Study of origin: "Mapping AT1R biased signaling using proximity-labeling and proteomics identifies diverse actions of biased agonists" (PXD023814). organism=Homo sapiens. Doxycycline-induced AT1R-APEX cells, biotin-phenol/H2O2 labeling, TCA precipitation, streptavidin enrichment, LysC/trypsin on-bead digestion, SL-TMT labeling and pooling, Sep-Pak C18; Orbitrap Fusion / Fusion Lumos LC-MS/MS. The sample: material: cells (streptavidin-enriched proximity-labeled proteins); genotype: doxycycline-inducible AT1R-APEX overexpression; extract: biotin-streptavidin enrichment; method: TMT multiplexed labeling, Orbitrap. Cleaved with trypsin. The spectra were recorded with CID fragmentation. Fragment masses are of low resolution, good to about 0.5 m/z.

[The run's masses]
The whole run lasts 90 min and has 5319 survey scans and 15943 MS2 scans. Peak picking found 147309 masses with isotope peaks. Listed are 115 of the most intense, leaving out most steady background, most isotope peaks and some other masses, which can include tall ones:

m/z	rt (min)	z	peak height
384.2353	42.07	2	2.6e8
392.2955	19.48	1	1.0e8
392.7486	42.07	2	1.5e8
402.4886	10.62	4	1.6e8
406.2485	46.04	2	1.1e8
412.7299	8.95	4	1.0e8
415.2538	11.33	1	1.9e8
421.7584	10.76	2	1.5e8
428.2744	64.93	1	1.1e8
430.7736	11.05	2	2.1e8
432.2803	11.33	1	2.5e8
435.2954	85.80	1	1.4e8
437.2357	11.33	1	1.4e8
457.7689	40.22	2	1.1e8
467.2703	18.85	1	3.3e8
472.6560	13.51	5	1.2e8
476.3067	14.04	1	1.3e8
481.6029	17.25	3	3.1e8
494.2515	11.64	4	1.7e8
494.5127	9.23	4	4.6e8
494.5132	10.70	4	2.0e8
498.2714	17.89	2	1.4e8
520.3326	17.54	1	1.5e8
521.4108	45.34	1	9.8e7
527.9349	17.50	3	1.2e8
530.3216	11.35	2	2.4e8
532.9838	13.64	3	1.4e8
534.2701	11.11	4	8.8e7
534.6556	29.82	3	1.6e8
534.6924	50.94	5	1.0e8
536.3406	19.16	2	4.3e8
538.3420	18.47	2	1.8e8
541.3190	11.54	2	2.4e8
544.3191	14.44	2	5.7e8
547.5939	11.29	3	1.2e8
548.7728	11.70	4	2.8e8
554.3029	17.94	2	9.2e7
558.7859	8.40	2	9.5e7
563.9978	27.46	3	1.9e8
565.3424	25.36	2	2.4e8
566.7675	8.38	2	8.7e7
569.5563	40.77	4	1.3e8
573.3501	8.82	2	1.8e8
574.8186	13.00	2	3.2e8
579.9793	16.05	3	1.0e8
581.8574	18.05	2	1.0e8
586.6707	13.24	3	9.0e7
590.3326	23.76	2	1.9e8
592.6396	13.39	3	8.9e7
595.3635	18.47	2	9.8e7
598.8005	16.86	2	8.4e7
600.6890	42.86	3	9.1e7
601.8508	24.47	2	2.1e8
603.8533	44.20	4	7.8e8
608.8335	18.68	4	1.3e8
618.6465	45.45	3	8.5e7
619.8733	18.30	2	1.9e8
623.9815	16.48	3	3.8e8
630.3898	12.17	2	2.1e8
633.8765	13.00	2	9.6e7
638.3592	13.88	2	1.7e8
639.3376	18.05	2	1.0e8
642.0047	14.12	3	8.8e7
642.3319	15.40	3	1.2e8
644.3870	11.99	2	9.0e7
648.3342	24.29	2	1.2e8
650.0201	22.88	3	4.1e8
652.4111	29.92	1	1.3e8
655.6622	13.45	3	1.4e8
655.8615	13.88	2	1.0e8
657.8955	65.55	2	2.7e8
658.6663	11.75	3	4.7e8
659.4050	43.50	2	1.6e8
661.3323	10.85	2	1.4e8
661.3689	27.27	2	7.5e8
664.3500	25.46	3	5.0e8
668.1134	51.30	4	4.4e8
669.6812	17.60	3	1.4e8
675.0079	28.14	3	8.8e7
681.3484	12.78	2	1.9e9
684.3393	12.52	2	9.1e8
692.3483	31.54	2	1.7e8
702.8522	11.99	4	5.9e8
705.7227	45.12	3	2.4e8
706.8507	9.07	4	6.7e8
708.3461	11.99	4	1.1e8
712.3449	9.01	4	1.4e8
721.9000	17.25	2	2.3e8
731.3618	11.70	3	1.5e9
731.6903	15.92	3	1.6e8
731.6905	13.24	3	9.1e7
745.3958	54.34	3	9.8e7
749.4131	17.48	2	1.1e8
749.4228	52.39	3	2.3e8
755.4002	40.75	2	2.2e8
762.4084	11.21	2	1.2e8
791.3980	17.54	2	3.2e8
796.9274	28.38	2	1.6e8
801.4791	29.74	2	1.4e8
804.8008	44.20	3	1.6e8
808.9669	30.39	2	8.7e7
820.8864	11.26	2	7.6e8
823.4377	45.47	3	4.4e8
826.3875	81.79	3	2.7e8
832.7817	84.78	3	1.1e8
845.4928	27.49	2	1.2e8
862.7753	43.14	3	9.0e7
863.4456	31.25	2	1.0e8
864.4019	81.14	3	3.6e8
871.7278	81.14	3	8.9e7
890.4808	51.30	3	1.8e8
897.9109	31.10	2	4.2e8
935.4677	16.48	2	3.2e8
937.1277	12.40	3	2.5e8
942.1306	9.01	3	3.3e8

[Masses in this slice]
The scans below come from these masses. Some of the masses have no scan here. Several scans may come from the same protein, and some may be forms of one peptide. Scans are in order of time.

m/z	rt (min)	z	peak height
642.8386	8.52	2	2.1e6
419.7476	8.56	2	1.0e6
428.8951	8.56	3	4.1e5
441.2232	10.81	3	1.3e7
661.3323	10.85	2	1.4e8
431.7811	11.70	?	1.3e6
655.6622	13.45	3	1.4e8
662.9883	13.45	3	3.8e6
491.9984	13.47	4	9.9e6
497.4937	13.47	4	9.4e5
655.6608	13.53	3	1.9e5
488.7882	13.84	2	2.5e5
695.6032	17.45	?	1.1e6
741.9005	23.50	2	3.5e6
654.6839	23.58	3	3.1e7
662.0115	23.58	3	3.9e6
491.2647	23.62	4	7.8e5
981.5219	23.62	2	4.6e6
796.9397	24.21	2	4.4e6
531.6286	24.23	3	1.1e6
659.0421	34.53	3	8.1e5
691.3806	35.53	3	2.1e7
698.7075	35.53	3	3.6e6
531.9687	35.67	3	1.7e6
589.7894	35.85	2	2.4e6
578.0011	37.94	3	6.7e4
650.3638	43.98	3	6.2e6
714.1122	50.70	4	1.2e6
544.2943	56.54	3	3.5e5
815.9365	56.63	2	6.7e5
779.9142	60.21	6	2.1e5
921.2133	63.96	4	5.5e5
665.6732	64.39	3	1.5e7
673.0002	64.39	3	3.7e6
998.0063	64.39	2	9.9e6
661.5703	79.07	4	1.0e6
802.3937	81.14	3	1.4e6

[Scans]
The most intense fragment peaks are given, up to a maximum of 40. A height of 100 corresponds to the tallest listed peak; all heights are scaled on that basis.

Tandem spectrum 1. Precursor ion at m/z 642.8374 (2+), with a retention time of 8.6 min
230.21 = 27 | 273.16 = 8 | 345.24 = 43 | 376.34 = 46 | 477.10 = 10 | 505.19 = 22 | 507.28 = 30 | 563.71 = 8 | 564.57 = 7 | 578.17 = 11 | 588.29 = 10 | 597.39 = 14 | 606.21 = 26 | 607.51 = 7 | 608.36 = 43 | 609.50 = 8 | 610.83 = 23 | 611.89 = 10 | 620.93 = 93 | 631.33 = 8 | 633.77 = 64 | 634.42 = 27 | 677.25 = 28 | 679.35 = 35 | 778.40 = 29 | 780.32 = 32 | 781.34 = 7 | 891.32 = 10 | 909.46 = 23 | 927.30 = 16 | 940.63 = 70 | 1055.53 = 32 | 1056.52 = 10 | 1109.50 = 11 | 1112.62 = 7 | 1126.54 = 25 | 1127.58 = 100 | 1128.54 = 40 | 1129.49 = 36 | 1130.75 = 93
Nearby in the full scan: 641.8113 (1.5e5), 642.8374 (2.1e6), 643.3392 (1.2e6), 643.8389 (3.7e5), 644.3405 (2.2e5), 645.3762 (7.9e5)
Putative peptide: [TMT6plex]-DC[Carbamidomethyl]TATMK[TMT6plex]
Reliability: 99%
Also possible: -
Source protein: Pyruvate carboxylase, mitochondrial (PC, P11498)
Peaks accounted for:
345.24  b1
376.34  y1
477.10  a2
505.19  b2
507.28  y2
578.17  a3
588.29  b3-H2O
606.21  b3
608.36  y3
609.50  y3 isotope
633.77  precursor-H2O++
677.25  b4
679.35  y4
778.40  b5
780.32  y5
781.34  y5 isotope
891.32  b6-H2O
909.46  b6
940.63  y6

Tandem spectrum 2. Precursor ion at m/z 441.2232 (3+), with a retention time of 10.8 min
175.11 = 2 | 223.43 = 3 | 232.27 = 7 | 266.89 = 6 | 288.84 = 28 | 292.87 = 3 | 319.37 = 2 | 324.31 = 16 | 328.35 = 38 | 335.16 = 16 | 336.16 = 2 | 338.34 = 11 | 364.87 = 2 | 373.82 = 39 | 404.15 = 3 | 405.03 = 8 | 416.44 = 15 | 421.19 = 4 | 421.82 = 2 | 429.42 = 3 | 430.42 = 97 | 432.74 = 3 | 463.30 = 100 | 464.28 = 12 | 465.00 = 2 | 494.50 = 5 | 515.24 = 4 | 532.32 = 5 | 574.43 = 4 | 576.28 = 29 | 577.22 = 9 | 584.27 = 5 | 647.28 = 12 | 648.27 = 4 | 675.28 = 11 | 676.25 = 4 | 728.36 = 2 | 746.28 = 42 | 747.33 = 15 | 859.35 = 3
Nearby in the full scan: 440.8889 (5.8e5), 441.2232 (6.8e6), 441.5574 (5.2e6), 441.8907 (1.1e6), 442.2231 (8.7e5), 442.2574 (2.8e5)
Putative peptide: [TMT6plex]-IN[Deamidated]GC[Carbamidomethyl]AIQC[Carbamidomethyl]R
Reliability: 98%
Also possible: -
Source protein: Pyruvate carboxylase, mitochondrial (PC, P11498)
Peaks accounted for:
175.11  y1
232.27  y3++
288.84  y4++
324.31  y5++
335.16  y2
338.34  b4++
373.82  b5++
404.15  y6++
421.19  b6-H2O++
430.42  b6++
432.74  y7++
463.30  y3
464.28  y3 isotope
515.24  b3
574.43  b8++
576.28  y4
577.22  y4 isotope
647.28  y5
648.27  y5 isotope
675.28  b4
676.25  b4 isotope
728.36  b5-H2O
746.28  b5
747.33  b5 isotope
859.35  b6

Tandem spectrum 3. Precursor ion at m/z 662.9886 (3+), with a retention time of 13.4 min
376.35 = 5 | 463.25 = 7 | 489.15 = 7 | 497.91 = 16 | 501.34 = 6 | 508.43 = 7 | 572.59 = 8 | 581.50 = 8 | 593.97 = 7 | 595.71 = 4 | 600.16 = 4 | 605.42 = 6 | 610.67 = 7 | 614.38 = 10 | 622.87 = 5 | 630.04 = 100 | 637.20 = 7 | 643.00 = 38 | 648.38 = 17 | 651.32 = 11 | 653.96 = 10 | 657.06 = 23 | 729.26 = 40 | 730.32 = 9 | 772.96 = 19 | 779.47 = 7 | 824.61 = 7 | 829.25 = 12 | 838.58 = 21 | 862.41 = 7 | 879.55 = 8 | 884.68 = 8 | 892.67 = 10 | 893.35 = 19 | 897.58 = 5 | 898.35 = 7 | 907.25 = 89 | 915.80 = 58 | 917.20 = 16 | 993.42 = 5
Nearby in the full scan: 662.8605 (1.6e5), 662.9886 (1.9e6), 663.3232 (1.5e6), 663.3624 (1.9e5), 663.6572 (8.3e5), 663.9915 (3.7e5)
Putative peptide: [TMT6plex]-TVAIYSEQDTGQMHR and a sodium ion in place of a proton (+21.982 Da), position not fixed by the fragments
Reliability: 90%
Also possible: -
Source protein: Pyruvate carboxylase, mitochondrial (PC, P11498)
Peaks accounted for:
497.91  y8++
501.34  b3
614.38  b4
630.04  b9++
657.06  precursor-H2O+++
729.26  y6
730.32  y6 isotope
772.96  b12++
779.47  y13++
829.25  y14++ or b13-H2O++
838.58  b13++
907.25  b14++
993.42  b7

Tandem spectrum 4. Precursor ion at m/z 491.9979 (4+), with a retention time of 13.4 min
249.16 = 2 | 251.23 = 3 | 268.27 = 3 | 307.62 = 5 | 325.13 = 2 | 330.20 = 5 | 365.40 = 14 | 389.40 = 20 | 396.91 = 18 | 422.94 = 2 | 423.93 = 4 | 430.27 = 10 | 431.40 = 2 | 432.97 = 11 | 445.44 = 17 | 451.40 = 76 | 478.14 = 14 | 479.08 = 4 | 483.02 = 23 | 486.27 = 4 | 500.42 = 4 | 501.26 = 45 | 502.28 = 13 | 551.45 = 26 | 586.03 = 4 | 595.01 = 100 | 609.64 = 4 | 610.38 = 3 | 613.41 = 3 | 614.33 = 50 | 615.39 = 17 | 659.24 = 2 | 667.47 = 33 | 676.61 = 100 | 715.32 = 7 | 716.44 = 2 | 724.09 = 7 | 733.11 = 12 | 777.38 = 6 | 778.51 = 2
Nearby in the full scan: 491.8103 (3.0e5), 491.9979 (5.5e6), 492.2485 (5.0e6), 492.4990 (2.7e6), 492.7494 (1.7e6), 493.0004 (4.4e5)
Putative peptide: [TMT6plex]-TVAIYSEQDTGQMHR
Reliability: 99%
Also possible: -
Source protein: Pyruvate carboxylase, mitochondrial (PC, P11498)
Peaks accounted for:
365.40  y6++
389.40  b5++
396.91  y10+++
422.94  y7++
430.27  b2
431.40  b2 isotope
432.97  b6++
451.40  y11+++
478.14  y8-NH3++ or y8-H2O++
501.26  b3
502.28  b3 isotope
551.45  y9++
595.01  y10++
614.33  b4
615.39  b4 isotope
667.47  y11-H2O++
676.61  y11++
733.11  y12++
777.38  b5
778.51  b5 isotope

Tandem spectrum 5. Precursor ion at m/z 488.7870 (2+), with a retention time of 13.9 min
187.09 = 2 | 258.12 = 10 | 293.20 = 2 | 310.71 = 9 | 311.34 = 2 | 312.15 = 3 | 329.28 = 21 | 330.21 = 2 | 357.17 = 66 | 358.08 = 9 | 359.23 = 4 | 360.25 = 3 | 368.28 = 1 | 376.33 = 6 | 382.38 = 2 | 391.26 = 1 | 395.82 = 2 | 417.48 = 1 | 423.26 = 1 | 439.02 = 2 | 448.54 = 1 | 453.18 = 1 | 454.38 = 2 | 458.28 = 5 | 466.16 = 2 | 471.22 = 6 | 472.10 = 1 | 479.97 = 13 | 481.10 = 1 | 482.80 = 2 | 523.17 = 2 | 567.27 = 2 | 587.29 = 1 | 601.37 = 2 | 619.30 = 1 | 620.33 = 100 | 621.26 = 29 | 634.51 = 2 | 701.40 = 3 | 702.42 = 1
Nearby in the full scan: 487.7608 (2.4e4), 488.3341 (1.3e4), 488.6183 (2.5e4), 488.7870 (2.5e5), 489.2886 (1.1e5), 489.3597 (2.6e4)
Putative peptide: GEAVPFK[TMT6plex]
Reliability: 99%
Also possible: -
Source protein: Plasma membrane calcium-transporting ATPase 4 (ATP2B4, P23634)
Peaks accounted for:
258.12  b3
329.28  a4
357.17  b4
358.08  b4 isotope
376.33  y1
395.82  y5++
454.38  b5
479.97  precursor-H2O++
620.33  y3
621.26  y3 isotope
701.40  y4-H2O

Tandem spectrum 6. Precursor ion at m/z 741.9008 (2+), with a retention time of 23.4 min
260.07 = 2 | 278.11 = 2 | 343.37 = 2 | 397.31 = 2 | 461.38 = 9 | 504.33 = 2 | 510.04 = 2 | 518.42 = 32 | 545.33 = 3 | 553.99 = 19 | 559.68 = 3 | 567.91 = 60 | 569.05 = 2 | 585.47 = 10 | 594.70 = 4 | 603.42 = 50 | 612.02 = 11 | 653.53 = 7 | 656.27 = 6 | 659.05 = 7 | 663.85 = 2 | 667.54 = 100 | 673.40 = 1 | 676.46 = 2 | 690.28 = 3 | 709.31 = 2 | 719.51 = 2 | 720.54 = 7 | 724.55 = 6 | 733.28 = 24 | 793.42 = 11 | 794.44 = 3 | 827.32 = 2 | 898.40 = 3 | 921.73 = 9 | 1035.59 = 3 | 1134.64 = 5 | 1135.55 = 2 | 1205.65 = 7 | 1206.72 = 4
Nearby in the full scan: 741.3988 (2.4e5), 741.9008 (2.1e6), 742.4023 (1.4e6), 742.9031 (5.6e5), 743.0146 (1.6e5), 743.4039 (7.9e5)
Putative peptide: [TMT6plex]-ILEAHQNVAQM
Reliability: 99%
Also possible: -
Source protein: Fermitin family homolog 2 (FERMT2, Q96AC1) (or a close relative)
Peaks accounted for:
260.07  y2-H2O
278.11  y2
461.38  b6++
518.42  b7++
545.33  y5-NH3
567.91  b8++
585.47  b3
603.42  b9++
656.27  b4
667.54  b10++
690.28  y6
793.42  b5
794.44  b5 isotope
898.40  y8
1035.59  b7
1134.64  b8
1135.55  b8 isotope
1205.65  b9
1206.72  b9 isotope

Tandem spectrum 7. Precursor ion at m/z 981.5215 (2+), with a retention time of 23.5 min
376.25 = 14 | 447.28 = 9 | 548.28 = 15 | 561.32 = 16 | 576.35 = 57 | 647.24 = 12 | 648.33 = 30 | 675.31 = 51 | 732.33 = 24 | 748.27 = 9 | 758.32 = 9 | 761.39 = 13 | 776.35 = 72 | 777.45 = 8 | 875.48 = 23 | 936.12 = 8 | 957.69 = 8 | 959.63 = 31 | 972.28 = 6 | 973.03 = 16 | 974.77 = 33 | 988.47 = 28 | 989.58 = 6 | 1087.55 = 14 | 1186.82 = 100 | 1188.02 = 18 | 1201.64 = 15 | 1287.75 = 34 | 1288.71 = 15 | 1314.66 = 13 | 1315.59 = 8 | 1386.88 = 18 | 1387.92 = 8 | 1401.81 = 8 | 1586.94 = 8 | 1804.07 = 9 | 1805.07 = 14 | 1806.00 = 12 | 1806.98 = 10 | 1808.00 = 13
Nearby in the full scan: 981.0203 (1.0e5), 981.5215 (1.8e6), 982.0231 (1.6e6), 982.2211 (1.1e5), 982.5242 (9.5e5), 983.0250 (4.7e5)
Putative peptide: [TMT6plex]-GC[Carbamidomethyl]EVTPDVNISGQK[TMT6plex]
Reliability: 99%
Also possible: -
Source protein: Fermitin family homolog 2 (FERMT2, Q96AC1)
Peaks accounted for:
376.25  y1
447.28  b2
548.28  a3
561.32  y3
576.35  b3
647.24  a4
648.33  y4
675.31  b4
748.27  a5
758.32  b5-H2O
761.39  y5
776.35  b5
777.45  b5 isotope
875.48  y6
957.69  y7-NH3
974.77  y7
988.47  b7
989.58  b7 isotope
1087.55  b8
1186.82  y9
1201.64  b9
1287.75  y10
1288.71  y10 isotope
1314.66  b10
1315.59  b10 isotope
1386.88  y11
1387.92  y11 isotope
1401.81  b11
1586.94  b13

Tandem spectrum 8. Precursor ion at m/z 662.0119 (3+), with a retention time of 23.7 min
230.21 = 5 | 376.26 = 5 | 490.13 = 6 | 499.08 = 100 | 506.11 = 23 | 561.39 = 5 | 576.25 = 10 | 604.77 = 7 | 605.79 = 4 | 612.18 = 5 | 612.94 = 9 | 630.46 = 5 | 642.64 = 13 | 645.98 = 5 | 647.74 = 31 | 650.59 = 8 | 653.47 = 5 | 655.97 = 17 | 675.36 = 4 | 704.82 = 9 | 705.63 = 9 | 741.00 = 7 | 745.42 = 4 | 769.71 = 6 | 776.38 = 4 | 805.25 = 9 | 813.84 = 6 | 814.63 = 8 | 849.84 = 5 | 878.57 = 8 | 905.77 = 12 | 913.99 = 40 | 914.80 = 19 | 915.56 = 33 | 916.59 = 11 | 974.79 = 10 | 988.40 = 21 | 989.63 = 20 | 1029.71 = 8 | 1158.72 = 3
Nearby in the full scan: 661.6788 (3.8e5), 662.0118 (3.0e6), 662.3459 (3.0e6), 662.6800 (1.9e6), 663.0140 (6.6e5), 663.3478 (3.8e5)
Putative peptide: [TMT6plex]-GC[Carbamidomethyl]EVTPDVNISGQK[TMT6plex] with a sodium ion in place of a proton (+21.982 Da) (unlocalised)
Reliability: 40%
Also possible: -
Source protein: Fermitin family homolog 2 (FERMT2, Q96AC1), if the peptide is right
Peaks accounted for:
376.26  y1
506.11  b7++
561.39  y3
576.25  b3
604.77  y9++
612.18  b9++
630.46  y4-H2O
675.36  b4
704.82  y11++
741.00  b12++
769.71  y12++
776.38  b5
805.25  b13++
974.79  y7

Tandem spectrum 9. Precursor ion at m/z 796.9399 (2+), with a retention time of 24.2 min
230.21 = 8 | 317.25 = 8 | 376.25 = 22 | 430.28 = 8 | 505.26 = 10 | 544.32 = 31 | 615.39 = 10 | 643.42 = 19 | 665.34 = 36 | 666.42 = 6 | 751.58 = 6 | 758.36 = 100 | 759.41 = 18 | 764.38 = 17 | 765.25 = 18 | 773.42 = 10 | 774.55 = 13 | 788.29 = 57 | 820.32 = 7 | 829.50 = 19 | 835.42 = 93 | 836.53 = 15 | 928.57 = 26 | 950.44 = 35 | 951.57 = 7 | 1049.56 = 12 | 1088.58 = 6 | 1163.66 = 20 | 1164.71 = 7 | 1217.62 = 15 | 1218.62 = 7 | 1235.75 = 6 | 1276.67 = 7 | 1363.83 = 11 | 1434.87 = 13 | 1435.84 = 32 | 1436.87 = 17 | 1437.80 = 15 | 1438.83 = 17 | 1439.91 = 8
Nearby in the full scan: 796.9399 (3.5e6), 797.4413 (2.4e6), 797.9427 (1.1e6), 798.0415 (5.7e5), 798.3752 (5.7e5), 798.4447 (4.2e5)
Putative peptide: [TMT6plex]-SLNVDAVC[Carbamidomethyl]EK[TMT6plex]
Reliability: 99%
Also possible: -
Source protein: Kinase D-interacting substrate of 220 kDa (KIDINS220, Q9ULH0)
Peaks accounted for:
317.25  b1
376.25  y1
430.28  b2
505.26  y2
544.32  b3
615.39  a4
643.42  b4
665.34  y3
666.42  y3 isotope
758.36  b5
759.41  b5 isotope
764.38  y4
788.29  precursor-H2O++
829.50  b6
835.42  y5
836.53  y5 isotope
928.57  b7
950.44  y6
951.57  y6 isotope
1049.56  y7
1088.58  b8
1163.66  y8
1164.71  y8 isotope
1217.62  b9
1218.62  b9 isotope
1276.67  y9

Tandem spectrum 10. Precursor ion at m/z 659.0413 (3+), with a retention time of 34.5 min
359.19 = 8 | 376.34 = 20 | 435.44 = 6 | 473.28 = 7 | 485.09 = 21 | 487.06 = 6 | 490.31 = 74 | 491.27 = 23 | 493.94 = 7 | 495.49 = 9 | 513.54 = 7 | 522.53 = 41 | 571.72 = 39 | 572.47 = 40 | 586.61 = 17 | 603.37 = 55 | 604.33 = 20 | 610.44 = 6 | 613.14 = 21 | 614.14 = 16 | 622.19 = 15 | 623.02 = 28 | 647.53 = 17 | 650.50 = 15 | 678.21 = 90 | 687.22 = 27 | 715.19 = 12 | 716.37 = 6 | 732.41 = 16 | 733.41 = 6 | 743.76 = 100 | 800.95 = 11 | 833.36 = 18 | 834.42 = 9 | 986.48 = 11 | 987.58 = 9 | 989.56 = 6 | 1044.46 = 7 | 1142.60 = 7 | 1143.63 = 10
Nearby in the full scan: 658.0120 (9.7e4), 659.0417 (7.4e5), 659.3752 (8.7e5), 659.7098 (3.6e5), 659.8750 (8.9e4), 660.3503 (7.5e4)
Putative peptide: [TMT6plex]-EPSSLGSVGVTEINK[TMT6plex]
Reliability: 99%
Also possible: -
Source protein: Uncharacterized protein C1orf226 (C1orf226, A1L170)
Peaks accounted for:
359.19  b1
376.34  y1
435.44  b7-H2O++
473.28  y2-NH3
490.31  y2
491.27  y2 isotope
493.94  b8++
495.49  y7++
522.53  b9++
571.72  b10++
603.37  y3
604.33  y3 isotope
622.19  b11++
687.22  b12++
732.41  y4
733.41  y4 isotope
743.76  b13++
833.36  y5
834.42  y5 isotope
986.48  b8
987.58  b8 isotope
989.56  y7
1142.60  b10

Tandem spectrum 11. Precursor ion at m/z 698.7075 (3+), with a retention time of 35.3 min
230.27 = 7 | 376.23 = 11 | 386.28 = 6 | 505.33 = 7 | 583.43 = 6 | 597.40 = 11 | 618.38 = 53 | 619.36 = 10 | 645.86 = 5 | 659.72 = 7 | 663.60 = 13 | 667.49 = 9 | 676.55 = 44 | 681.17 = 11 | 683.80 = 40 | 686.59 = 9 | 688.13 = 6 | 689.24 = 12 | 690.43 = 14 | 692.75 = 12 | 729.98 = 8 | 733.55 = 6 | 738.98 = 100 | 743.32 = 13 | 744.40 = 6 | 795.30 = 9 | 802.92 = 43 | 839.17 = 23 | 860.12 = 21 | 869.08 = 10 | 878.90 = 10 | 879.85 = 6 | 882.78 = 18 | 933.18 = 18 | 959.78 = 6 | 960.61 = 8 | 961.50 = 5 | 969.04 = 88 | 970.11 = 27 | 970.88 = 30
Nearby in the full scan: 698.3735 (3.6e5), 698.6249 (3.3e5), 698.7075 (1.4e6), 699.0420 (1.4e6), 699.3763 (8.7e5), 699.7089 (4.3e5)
Putative peptide: [TMT6plex]-TSPVEGLSGNPADLEK[TMT6plex], carrying a sodium ion in place of a proton (+21.982 Da) at an undetermined site
Reliability: 40%
Also possible: -
Source protein: Plasma membrane calcium-transporting ATPase 4 (ATP2B4, P23634), if the peptide is right
Peaks accounted for:
376.23  y1
505.33  y2
618.38  y3
619.36  y3 isotope
667.49  y11-H2O++
676.55  y11++
692.75  precursor-H2O+++
729.98  b13-H2O++
738.98  b13++
743.32  b5
744.40  b5 isotope
795.30  b14++
839.17  y14++
860.12  b15++
882.78  y15++

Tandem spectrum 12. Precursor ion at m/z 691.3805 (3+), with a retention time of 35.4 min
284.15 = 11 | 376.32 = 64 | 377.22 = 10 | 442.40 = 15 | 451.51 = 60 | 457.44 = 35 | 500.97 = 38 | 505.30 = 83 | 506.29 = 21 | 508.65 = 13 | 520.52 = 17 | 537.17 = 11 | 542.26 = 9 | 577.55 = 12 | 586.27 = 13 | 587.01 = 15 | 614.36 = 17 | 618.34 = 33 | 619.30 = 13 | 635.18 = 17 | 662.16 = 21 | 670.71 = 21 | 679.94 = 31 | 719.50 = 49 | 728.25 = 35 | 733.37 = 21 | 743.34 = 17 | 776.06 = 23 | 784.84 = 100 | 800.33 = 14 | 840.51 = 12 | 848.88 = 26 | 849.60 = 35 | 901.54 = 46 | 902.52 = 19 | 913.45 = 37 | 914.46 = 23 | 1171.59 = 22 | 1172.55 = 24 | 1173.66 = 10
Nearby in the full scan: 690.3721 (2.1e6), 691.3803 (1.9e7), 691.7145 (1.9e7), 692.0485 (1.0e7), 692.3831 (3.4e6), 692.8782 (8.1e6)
Putative peptide: [TMT6plex]-TSPVEGLSGNPADLEK[TMT6plex]
Reliability: 99%
Also possible: -
Source protein: Plasma membrane calcium-transporting ATPase 4 (ATP2B4, P23634)
Peaks accounted for:
376.32  y1
377.22  y1 isotope
451.51  y6++
457.44  b7++
500.97  b8++
505.30  y2
506.29  y2 isotope
520.52  b9-H2O++
537.17  y8++
577.55  b10-H2O++
586.27  b10++
614.36  b4
618.34  y3
619.30  y3 isotope
635.18  b11++
670.71  b12++
728.25  b13++
733.37  y4
743.34  b5
784.84  b14++
800.33  b6
848.88  b15++
901.54  y6
902.52  y6 isotope
913.45  b7
914.46  b7 isotope
1171.59  b10

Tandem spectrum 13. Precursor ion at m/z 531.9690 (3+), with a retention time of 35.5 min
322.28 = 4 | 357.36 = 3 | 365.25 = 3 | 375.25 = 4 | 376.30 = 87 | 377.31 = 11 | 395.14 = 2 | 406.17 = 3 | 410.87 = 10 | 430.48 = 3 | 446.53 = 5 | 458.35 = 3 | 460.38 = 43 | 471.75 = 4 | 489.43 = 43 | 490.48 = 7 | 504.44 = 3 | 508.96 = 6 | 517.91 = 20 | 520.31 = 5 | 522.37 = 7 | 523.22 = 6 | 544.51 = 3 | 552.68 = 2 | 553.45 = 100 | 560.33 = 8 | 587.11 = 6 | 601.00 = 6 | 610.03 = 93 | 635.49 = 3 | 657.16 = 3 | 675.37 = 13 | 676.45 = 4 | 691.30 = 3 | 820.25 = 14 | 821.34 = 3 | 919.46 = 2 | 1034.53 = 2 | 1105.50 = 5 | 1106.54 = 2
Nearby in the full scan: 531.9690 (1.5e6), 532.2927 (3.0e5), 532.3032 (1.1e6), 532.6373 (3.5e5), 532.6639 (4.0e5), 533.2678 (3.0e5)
Putative peptide: [TMT6plex]-SLTC[Carbamidomethyl]EVDALK[TMT6plex]
Reliability: 99%
Also possible: -
Source protein: Vimentin (VIM, P08670)
Peaks accounted for:
376.30  y1
377.31  y1 isotope
410.87  b5++
460.38  b6++
489.43  y2
490.48  y2 isotope
517.91  b7++
553.45  b8++
560.33  y3
610.03  b9++
675.37  y4
676.45  y4 isotope
691.30  b4
820.25  b5
821.34  b5 isotope
919.46  b6
1034.53  b7
1105.50  b8
1106.54  b8 isotope

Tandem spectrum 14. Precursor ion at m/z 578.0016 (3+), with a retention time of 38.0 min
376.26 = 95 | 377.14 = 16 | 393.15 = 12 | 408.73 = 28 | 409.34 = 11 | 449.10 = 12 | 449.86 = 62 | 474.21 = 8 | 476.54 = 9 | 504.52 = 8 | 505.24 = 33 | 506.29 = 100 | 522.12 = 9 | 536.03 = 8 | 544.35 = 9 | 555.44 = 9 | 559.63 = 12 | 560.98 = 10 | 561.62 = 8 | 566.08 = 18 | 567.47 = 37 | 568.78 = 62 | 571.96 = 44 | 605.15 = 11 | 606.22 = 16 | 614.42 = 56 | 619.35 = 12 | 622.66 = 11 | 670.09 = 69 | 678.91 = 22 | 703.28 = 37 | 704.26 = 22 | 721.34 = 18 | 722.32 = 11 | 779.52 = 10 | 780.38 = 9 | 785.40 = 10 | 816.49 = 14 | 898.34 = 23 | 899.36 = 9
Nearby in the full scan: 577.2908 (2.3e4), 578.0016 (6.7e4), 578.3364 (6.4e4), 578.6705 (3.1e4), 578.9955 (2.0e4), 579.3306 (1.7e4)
Putative peptide: [TMT6plex]-NLQEALIDTEK[TMT6plex]
Reliability: 99%
Also possible: -
Source protein: Centrosomal protein of 85 kDa-like (CEP85L, Q5SZL2)
Peaks accounted for:
376.26  y1
377.14  y1 isotope
393.15  b5++
449.86  b6++
474.21  y6++
505.24  y2
506.29  b7++
571.96  precursor-H2O+++
606.22  y3
614.42  b9++
670.09  b10-H2O++
678.91  b10++
721.34  y4
785.40  b5
898.34  b6
899.36  b6 isotope

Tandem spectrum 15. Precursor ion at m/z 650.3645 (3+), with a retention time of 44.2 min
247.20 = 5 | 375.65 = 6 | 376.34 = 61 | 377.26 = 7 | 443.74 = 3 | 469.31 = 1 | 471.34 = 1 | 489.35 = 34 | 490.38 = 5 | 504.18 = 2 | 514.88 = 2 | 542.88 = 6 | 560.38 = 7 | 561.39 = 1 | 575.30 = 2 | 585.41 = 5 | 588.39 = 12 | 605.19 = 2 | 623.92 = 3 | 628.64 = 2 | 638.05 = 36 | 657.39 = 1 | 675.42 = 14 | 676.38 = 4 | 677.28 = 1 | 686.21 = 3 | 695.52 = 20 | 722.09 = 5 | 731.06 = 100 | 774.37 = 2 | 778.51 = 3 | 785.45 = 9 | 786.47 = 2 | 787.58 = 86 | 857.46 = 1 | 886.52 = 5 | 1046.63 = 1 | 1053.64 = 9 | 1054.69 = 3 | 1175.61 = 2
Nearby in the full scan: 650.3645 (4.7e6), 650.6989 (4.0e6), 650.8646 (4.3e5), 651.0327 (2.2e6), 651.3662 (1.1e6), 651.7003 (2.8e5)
Relative to scan 13, this peptide measures about 355.19 Da heavier. The peaks in common include scan 13's y1, y2, y3 and y4. Moved by the same mass, divided by the ion's charge: scan 13's b4 to 1046.63 (b7 here), b5 to 1175.61 (b8 here), b5++ to 588.39 (b8++ here), b6++ to 638.05 (b9++ here), b7++ to 695.52 (b10++ here).
Putative peptide: [TMT6plex]-QVQSLTC[Carbamidomethyl]EVDALK[TMT6plex]
Reliability: 99%
Also possible: -
Source protein: Vimentin (VIM, P08670)
Peaks accounted for:
376.34  y1
377.26  y1 isotope
489.35  y2
490.38  y2 isotope
514.88  b7-H2O++
560.38  y3
561.39  y3 isotope
585.41  b3
588.39  b8++
638.05  b9++
675.42  y4
676.38  y4 isotope
695.52  b10++
722.09  b11-H2O++
731.06  b11++
774.37  y5
778.51  b12-H2O++
785.45  b5
786.47  b5 isotope
787.58  b12++
886.52  b6
1046.63  b7
1175.61  b8

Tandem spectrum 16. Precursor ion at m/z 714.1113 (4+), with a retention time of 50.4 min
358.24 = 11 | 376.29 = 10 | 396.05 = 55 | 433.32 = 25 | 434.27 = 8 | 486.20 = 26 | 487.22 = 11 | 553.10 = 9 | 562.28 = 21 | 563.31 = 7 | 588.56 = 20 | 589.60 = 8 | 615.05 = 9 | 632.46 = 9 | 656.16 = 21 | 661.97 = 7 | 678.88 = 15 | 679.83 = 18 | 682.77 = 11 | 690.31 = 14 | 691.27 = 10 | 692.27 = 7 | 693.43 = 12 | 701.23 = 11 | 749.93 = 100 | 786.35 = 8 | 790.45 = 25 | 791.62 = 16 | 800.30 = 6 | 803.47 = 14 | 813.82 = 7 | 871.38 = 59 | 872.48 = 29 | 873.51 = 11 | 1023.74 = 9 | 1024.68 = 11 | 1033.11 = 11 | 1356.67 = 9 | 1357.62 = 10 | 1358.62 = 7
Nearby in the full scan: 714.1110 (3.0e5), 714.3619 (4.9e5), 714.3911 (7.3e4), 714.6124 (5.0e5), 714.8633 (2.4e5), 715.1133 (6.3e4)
Putative peptide: [TMT6plex]-DEDPNAPPYQPPPPFTAPMEGK[TMT6plex]
Reliability: 99%
Also possible: -
Source protein: Dystroglycan 1 (DAG1, Q14118)
Peaks accounted for:
358.24  y1-H2O
376.29  y1
396.05  y5++
433.32  y2
434.27  y2 isotope
562.28  y3
563.31  y3 isotope
615.05  b9++
678.88  b10++
693.43  y4
701.23  y11++
790.45  y5
791.62  y5 isotope
800.30  b5
813.82  y13++
871.38  b6
872.48  b6 isotope
1023.74  b17-H2O++
1356.67  b10

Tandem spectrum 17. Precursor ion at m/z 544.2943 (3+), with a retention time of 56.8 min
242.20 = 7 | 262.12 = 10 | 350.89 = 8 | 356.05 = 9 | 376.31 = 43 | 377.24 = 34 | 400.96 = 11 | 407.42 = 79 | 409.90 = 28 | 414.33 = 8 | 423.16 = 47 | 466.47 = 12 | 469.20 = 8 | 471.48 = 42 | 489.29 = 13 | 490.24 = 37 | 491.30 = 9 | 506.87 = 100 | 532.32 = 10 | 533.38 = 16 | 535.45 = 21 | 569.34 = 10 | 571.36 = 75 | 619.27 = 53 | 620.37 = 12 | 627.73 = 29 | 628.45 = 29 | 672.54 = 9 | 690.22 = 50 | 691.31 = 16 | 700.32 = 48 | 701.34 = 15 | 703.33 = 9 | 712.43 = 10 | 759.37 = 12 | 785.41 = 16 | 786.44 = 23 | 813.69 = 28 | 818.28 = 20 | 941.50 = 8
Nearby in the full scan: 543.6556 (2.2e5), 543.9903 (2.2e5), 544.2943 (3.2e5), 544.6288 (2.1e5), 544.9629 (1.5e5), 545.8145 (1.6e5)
Putative peptide: [TMT6plex]-IPEMLQAEIDSR
Reliability: 99%
Also possible: -
Source protein: Rho guanine nucleotide exchange factor 11 (ARHGEF11, O15085)
Peaks accounted for:
262.12  y2
350.89  b4++
407.42  b5++
409.90  y7++
466.47  y8++
471.48  b6++
490.24  y4
491.30  y4 isotope
506.87  b7++
569.34  b3
571.36  b8++
619.27  y5
620.37  y5 isotope
627.73  b9++
690.22  y6
691.31  y6 isotope
700.32  b4
701.34  b4 isotope
785.41  a5
818.28  y7
941.50  b6

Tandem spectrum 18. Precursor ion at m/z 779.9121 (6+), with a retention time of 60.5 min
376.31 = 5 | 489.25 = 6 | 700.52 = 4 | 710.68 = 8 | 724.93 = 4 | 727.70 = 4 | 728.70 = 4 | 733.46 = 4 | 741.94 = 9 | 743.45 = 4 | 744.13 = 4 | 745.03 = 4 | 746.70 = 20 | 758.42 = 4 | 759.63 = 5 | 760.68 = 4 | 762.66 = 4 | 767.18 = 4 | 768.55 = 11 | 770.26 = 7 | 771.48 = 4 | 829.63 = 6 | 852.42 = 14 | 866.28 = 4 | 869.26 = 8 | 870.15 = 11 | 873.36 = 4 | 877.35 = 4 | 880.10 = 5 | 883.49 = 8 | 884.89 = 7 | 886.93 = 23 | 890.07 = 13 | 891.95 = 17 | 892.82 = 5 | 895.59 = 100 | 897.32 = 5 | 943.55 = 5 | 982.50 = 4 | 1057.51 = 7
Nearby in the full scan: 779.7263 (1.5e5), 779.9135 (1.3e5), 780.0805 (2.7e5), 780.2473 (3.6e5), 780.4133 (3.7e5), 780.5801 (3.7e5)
Putative peptide: no confident match

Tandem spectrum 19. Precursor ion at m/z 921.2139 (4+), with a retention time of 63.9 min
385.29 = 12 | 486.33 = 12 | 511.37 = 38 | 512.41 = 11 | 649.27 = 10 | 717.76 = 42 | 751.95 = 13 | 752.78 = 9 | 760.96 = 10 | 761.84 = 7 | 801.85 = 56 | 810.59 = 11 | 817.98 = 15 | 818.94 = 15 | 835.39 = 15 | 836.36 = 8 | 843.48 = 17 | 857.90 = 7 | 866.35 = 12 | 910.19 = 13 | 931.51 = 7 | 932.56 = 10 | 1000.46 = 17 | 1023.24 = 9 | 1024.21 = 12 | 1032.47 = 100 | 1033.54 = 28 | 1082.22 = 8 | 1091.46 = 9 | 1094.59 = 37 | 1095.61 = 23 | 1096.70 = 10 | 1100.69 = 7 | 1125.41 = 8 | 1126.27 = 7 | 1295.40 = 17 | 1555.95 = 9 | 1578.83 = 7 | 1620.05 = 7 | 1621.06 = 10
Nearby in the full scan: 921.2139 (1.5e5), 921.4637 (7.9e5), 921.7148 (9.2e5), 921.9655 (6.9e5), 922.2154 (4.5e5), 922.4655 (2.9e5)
Putative peptide: [TMT6plex]-APLPPPEYPNQSVPETTPLNQDTMGEYTPLR
Reliability: 90%
Also possible: -
Source protein: Dystroglycan 1 (DAG1, Q14118)
Peaks accounted for:
385.29  y3
486.33  y4
511.37  b3
512.41  b3 isotope
649.27  y5
810.59  b13++
817.98  y14++
835.39  y7
836.36  y7 isotope
931.51  b7
1023.24  y18-H2O++
1032.47  y18++
1094.59  b8
1095.61  b8 isotope
1125.41  y20++
1620.05  b13

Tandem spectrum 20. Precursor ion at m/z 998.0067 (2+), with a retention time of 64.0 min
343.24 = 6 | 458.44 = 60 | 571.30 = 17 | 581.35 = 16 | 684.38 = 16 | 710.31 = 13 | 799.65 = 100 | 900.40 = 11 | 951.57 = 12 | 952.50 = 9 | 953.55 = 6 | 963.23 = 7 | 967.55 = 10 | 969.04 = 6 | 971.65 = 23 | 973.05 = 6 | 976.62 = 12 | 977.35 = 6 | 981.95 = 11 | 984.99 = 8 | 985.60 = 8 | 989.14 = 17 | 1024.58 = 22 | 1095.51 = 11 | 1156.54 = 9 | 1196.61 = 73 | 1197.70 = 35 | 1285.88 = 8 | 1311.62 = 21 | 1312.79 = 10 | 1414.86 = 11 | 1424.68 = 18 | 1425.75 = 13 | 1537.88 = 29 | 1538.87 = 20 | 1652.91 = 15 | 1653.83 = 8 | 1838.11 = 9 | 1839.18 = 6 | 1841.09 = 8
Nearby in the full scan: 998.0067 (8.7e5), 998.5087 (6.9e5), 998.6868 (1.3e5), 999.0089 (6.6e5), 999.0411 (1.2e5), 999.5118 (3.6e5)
Putative peptide: [TMT6plex]-LDILDTAGQEEFGAMR
Reliability: 99%
Also possible: -
Source protein: Ras-related protein R-Ras2 (RRAS2, P62070) (or a close relative)
Peaks accounted for:
343.24  b1
458.44  b2
571.30  b3
581.35  y5
684.38  b4
710.31  y6
799.65  b5
900.40  b6
967.55  y8
971.65  b7
989.14  precursor-H2O++
1024.58  y9
1095.51  y10
1156.54  b9
1196.61  y11
1197.70  y11 isotope
1285.88  b10
1311.62  y12
1312.79  y12 isotope
1414.86  b11
1424.68  y13
1425.75  y13 isotope
1537.88  y14
1538.87  y14 isotope
1652.91  y15
1653.83  y15 isotope

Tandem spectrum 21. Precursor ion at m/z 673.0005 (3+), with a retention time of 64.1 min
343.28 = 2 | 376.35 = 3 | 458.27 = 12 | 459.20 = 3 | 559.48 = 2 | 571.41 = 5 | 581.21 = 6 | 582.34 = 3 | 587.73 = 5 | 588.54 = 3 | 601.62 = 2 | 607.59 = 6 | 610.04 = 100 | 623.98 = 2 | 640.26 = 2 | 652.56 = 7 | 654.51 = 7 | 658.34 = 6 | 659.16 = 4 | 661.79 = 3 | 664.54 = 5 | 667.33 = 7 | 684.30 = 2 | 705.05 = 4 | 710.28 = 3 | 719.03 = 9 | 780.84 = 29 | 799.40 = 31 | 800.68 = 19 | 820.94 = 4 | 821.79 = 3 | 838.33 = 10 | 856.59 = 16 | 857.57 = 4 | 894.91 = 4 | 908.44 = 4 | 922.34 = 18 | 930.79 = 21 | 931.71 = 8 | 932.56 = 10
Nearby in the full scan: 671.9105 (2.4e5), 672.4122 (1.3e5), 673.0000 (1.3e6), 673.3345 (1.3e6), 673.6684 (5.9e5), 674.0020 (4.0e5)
Compared with scan 20, the neutral mass is about 21.98 Da heavier. Shared peaks include scan 20's b1, b2, b3, b4, b5, y5 and y6.
Putative peptide: [TMT6plex]-LDILDTAGQEEFGAMR and a sodium ion in place of a proton (+21.982 Da), position not fixed by the fragments
Reliability: 90%
Also possible: -
Source protein: Ras-related protein R-Ras2 (RRAS2, P62070) (or a close relative)
Peaks accounted for:
343.28  b1
458.27  b2
459.20  b2 isotope
559.48  y10++
571.41  b3
581.21  y5
582.34  y5 isotope
610.04  y11++
684.30  b4
710.28  y6
719.03  b11++
780.84  y14++
799.40  b5
820.94  b13++
838.33  y15++
856.59  b14++
922.34  b15++

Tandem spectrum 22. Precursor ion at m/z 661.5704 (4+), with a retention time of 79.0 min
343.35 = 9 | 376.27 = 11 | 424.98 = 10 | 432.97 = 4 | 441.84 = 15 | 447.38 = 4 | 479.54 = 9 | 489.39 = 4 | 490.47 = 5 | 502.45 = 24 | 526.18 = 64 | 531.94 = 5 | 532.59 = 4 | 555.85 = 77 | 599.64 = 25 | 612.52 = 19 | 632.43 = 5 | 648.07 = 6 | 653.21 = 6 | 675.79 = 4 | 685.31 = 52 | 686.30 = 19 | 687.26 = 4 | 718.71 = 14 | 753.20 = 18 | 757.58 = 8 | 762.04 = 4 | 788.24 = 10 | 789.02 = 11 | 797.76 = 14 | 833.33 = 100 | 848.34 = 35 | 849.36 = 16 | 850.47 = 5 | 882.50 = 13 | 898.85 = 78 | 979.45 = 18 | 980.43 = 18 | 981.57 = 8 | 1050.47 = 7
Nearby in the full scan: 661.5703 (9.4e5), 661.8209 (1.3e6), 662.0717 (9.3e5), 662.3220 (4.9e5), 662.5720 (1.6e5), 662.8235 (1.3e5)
Putative peptide: [TMT6plex]-HGEEVTPEDVLSAAMYPDVFAH
Reliability: 90%
Also possible: -
Source protein: Pyruvate carboxylase, mitochondrial (PC, P11498)
Peaks accounted for:
343.35  y6++
441.84  b6++
526.18  y9++
612.52  b9++
685.31  y6
686.30  y6 isotope
718.71  b11++
762.04  b12++
797.76  b13++
833.33  y15++ or b14++
848.34  y7
849.36  y7 isotope
882.50  b6
898.85  b15++
979.45  y8 or b7
980.43  b16++
1050.47  y9

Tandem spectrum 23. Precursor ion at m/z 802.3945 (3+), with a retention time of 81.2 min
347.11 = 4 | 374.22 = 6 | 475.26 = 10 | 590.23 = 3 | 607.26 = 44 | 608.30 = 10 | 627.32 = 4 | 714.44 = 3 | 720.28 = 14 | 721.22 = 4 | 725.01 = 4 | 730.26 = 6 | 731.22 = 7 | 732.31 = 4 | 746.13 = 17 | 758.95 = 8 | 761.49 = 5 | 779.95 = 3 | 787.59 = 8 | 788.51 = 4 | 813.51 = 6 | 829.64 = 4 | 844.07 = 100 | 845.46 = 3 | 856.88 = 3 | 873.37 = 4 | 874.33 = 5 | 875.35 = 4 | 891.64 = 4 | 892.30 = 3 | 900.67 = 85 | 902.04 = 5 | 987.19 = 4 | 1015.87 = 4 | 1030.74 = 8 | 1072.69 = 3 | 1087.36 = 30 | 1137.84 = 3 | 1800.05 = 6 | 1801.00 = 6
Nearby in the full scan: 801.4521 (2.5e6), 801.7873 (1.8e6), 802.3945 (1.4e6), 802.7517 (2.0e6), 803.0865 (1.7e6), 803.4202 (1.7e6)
Putative peptide: [TMT6plex]-LEEDLQDDEIEMLVDDPR picked at isotope +2
Reliability: 85%
Also possible: -
Source protein: FERM domain-containing protein 6 (FRMD6, Q96NE9)
Peaks accounted for:
714.44  y6
779.95  b11++
787.59  y13++
829.64  b5
844.07  y14++
1072.69  b7
1087.36  y9

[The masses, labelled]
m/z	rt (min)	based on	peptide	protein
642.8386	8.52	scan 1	[TMT6plex]-DC[Carbamidomethyl]TATMK[TMT6plex]	PC
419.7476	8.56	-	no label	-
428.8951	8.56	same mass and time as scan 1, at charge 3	[TMT6plex]-DC[Carbamidomethyl]TATMK[TMT6plex]	PC
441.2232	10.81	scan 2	[TMT6plex]-IN[Deamidated]GC[Carbamidomethyl]AIQC[Carbamidomethyl]R	PC
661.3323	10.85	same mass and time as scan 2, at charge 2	[TMT6plex]-IN[Deamidated]GC[Carbamidomethyl]AIQC[Carbamidomethyl]R	PC
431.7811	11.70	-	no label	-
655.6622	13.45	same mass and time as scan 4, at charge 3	[TMT6plex]-TVAIYSEQDTGQMHR	PC
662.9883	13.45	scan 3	[TMT6plex]-TVAIYSEQDTGQMHR, carrying a sodium ion in place of a proton (+21.982 Da) at an undetermined site	PC
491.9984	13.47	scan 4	[TMT6plex]-TVAIYSEQDTGQMHR	PC
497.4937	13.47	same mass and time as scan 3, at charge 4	[TMT6plex]-TVAIYSEQDTGQMHR, carrying a sodium ion in place of a proton (+21.982 Da) at an undetermined site	PC
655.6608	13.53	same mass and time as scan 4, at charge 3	[TMT6plex]-TVAIYSEQDTGQMHR	PC
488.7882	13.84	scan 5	GEAVPFK[TMT6plex]	ATP2B4
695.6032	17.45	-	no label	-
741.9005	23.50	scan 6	[TMT6plex]-ILEAHQNVAQM	FERMT2 (or a close relative)
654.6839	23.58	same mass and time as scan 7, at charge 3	[TMT6plex]-GC[Carbamidomethyl]EVTPDVNISGQK[TMT6plex]	FERMT2
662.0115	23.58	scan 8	[TMT6plex]-GC[Carbamidomethyl]EVTPDVNISGQK[TMT6plex] plus a sodium ion in place of a proton (+21.982 Da), site not determined (only a guess)	FERMT2, if the peptide is right
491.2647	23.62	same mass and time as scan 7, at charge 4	[TMT6plex]-GC[Carbamidomethyl]EVTPDVNISGQK[TMT6plex]	FERMT2
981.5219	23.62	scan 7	[TMT6plex]-GC[Carbamidomethyl]EVTPDVNISGQK[TMT6plex]	FERMT2
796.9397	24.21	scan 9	[TMT6plex]-SLNVDAVC[Carbamidomethyl]EK[TMT6plex]	KIDINS220
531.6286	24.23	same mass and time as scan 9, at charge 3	[TMT6plex]-SLNVDAVC[Carbamidomethyl]EK[TMT6plex]	KIDINS220
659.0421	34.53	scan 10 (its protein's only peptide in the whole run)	[TMT6plex]-EPSSLGSVGVTEINK[TMT6plex]	C1orf226 (rests on one peptide)
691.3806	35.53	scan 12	[TMT6plex]-TSPVEGLSGNPADLEK[TMT6plex]	ATP2B4
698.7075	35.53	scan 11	[TMT6plex]-TSPVEGLSGNPADLEK[TMT6plex] + a sodium ion in place of a proton (+21.982 Da) (site open) (only a guess)	ATP2B4, if the peptide is right
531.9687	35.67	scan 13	[TMT6plex]-SLTC[Carbamidomethyl]EVDALK[TMT6plex]	VIM
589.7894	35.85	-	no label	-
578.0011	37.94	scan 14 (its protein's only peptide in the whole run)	[TMT6plex]-NLQEALIDTEK[TMT6plex]	CEP85L (rests on one peptide)
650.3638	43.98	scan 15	[TMT6plex]-QVQSLTC[Carbamidomethyl]EVDALK[TMT6plex]	VIM
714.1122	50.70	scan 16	[TMT6plex]-DEDPNAPPYQPPPPFTAPMEGK[TMT6plex]	DAG1
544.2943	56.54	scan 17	[TMT6plex]-IPEMLQAEIDSR	ARHGEF11
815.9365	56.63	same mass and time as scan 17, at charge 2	[TMT6plex]-IPEMLQAEIDSR	ARHGEF11
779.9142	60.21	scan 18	no label	-
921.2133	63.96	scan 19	[TMT6plex]-APLPPPEYPNQSVPETTPLNQDTMGEYTPLR	DAG1
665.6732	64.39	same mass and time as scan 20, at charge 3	[TMT6plex]-LDILDTAGQEEFGAMR	RRAS2 (or a close relative)
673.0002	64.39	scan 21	[TMT6plex]-LDILDTAGQEEFGAMR and a sodium ion in place of a proton (+21.982 Da), position not fixed by the fragments	RRAS2 (or a close relative)
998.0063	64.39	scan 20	[TMT6plex]-LDILDTAGQEEFGAMR	RRAS2 (or a close relative)
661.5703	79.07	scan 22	[TMT6plex]-HGEEVTPEDVLSAAMYPDVFAH	PC
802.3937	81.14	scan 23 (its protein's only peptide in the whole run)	[TMT6plex]-LEEDLQDDEIEMLVDDPR picked at isotope +2	FRMD6 (rests on one peptide)

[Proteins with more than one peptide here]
- Scans 1, 2, 3, 4 and 22: 4 peptides of Pyruvate carboxylase, mitochondrial (PC, P11498). These scans cover residues 63-77, 369-377, 849-855 and 998-1019 of its 1178 residues.
- Scans 5 and 12: 2 peptides of Plasma membrane calcium-transporting ATPase 4 (ATP2B4, P23634). These scans cover residues 60-75 and 609-615 of its 1241 residues. Scan 11 may belong here too.
- Scans 6 and 7: 2 peptides of Fermitin family homolog 2 (FERMT2, Q96AC1). These scans cover residues 425-438 and 539-549 of its 680 residues. 1 of the peptides could also come from a close relative. Scan 8 may belong here too.
- Scans 13 and 15: 2 peptides of Vimentin (VIM, P08670). These scans cover residues 322-334 of its 466 residues.
- Scans 16 and 19: 2 peptides of Dystroglycan 1 (DAG1, Q14118). These scans cover residues 824-876 of its 895 residues.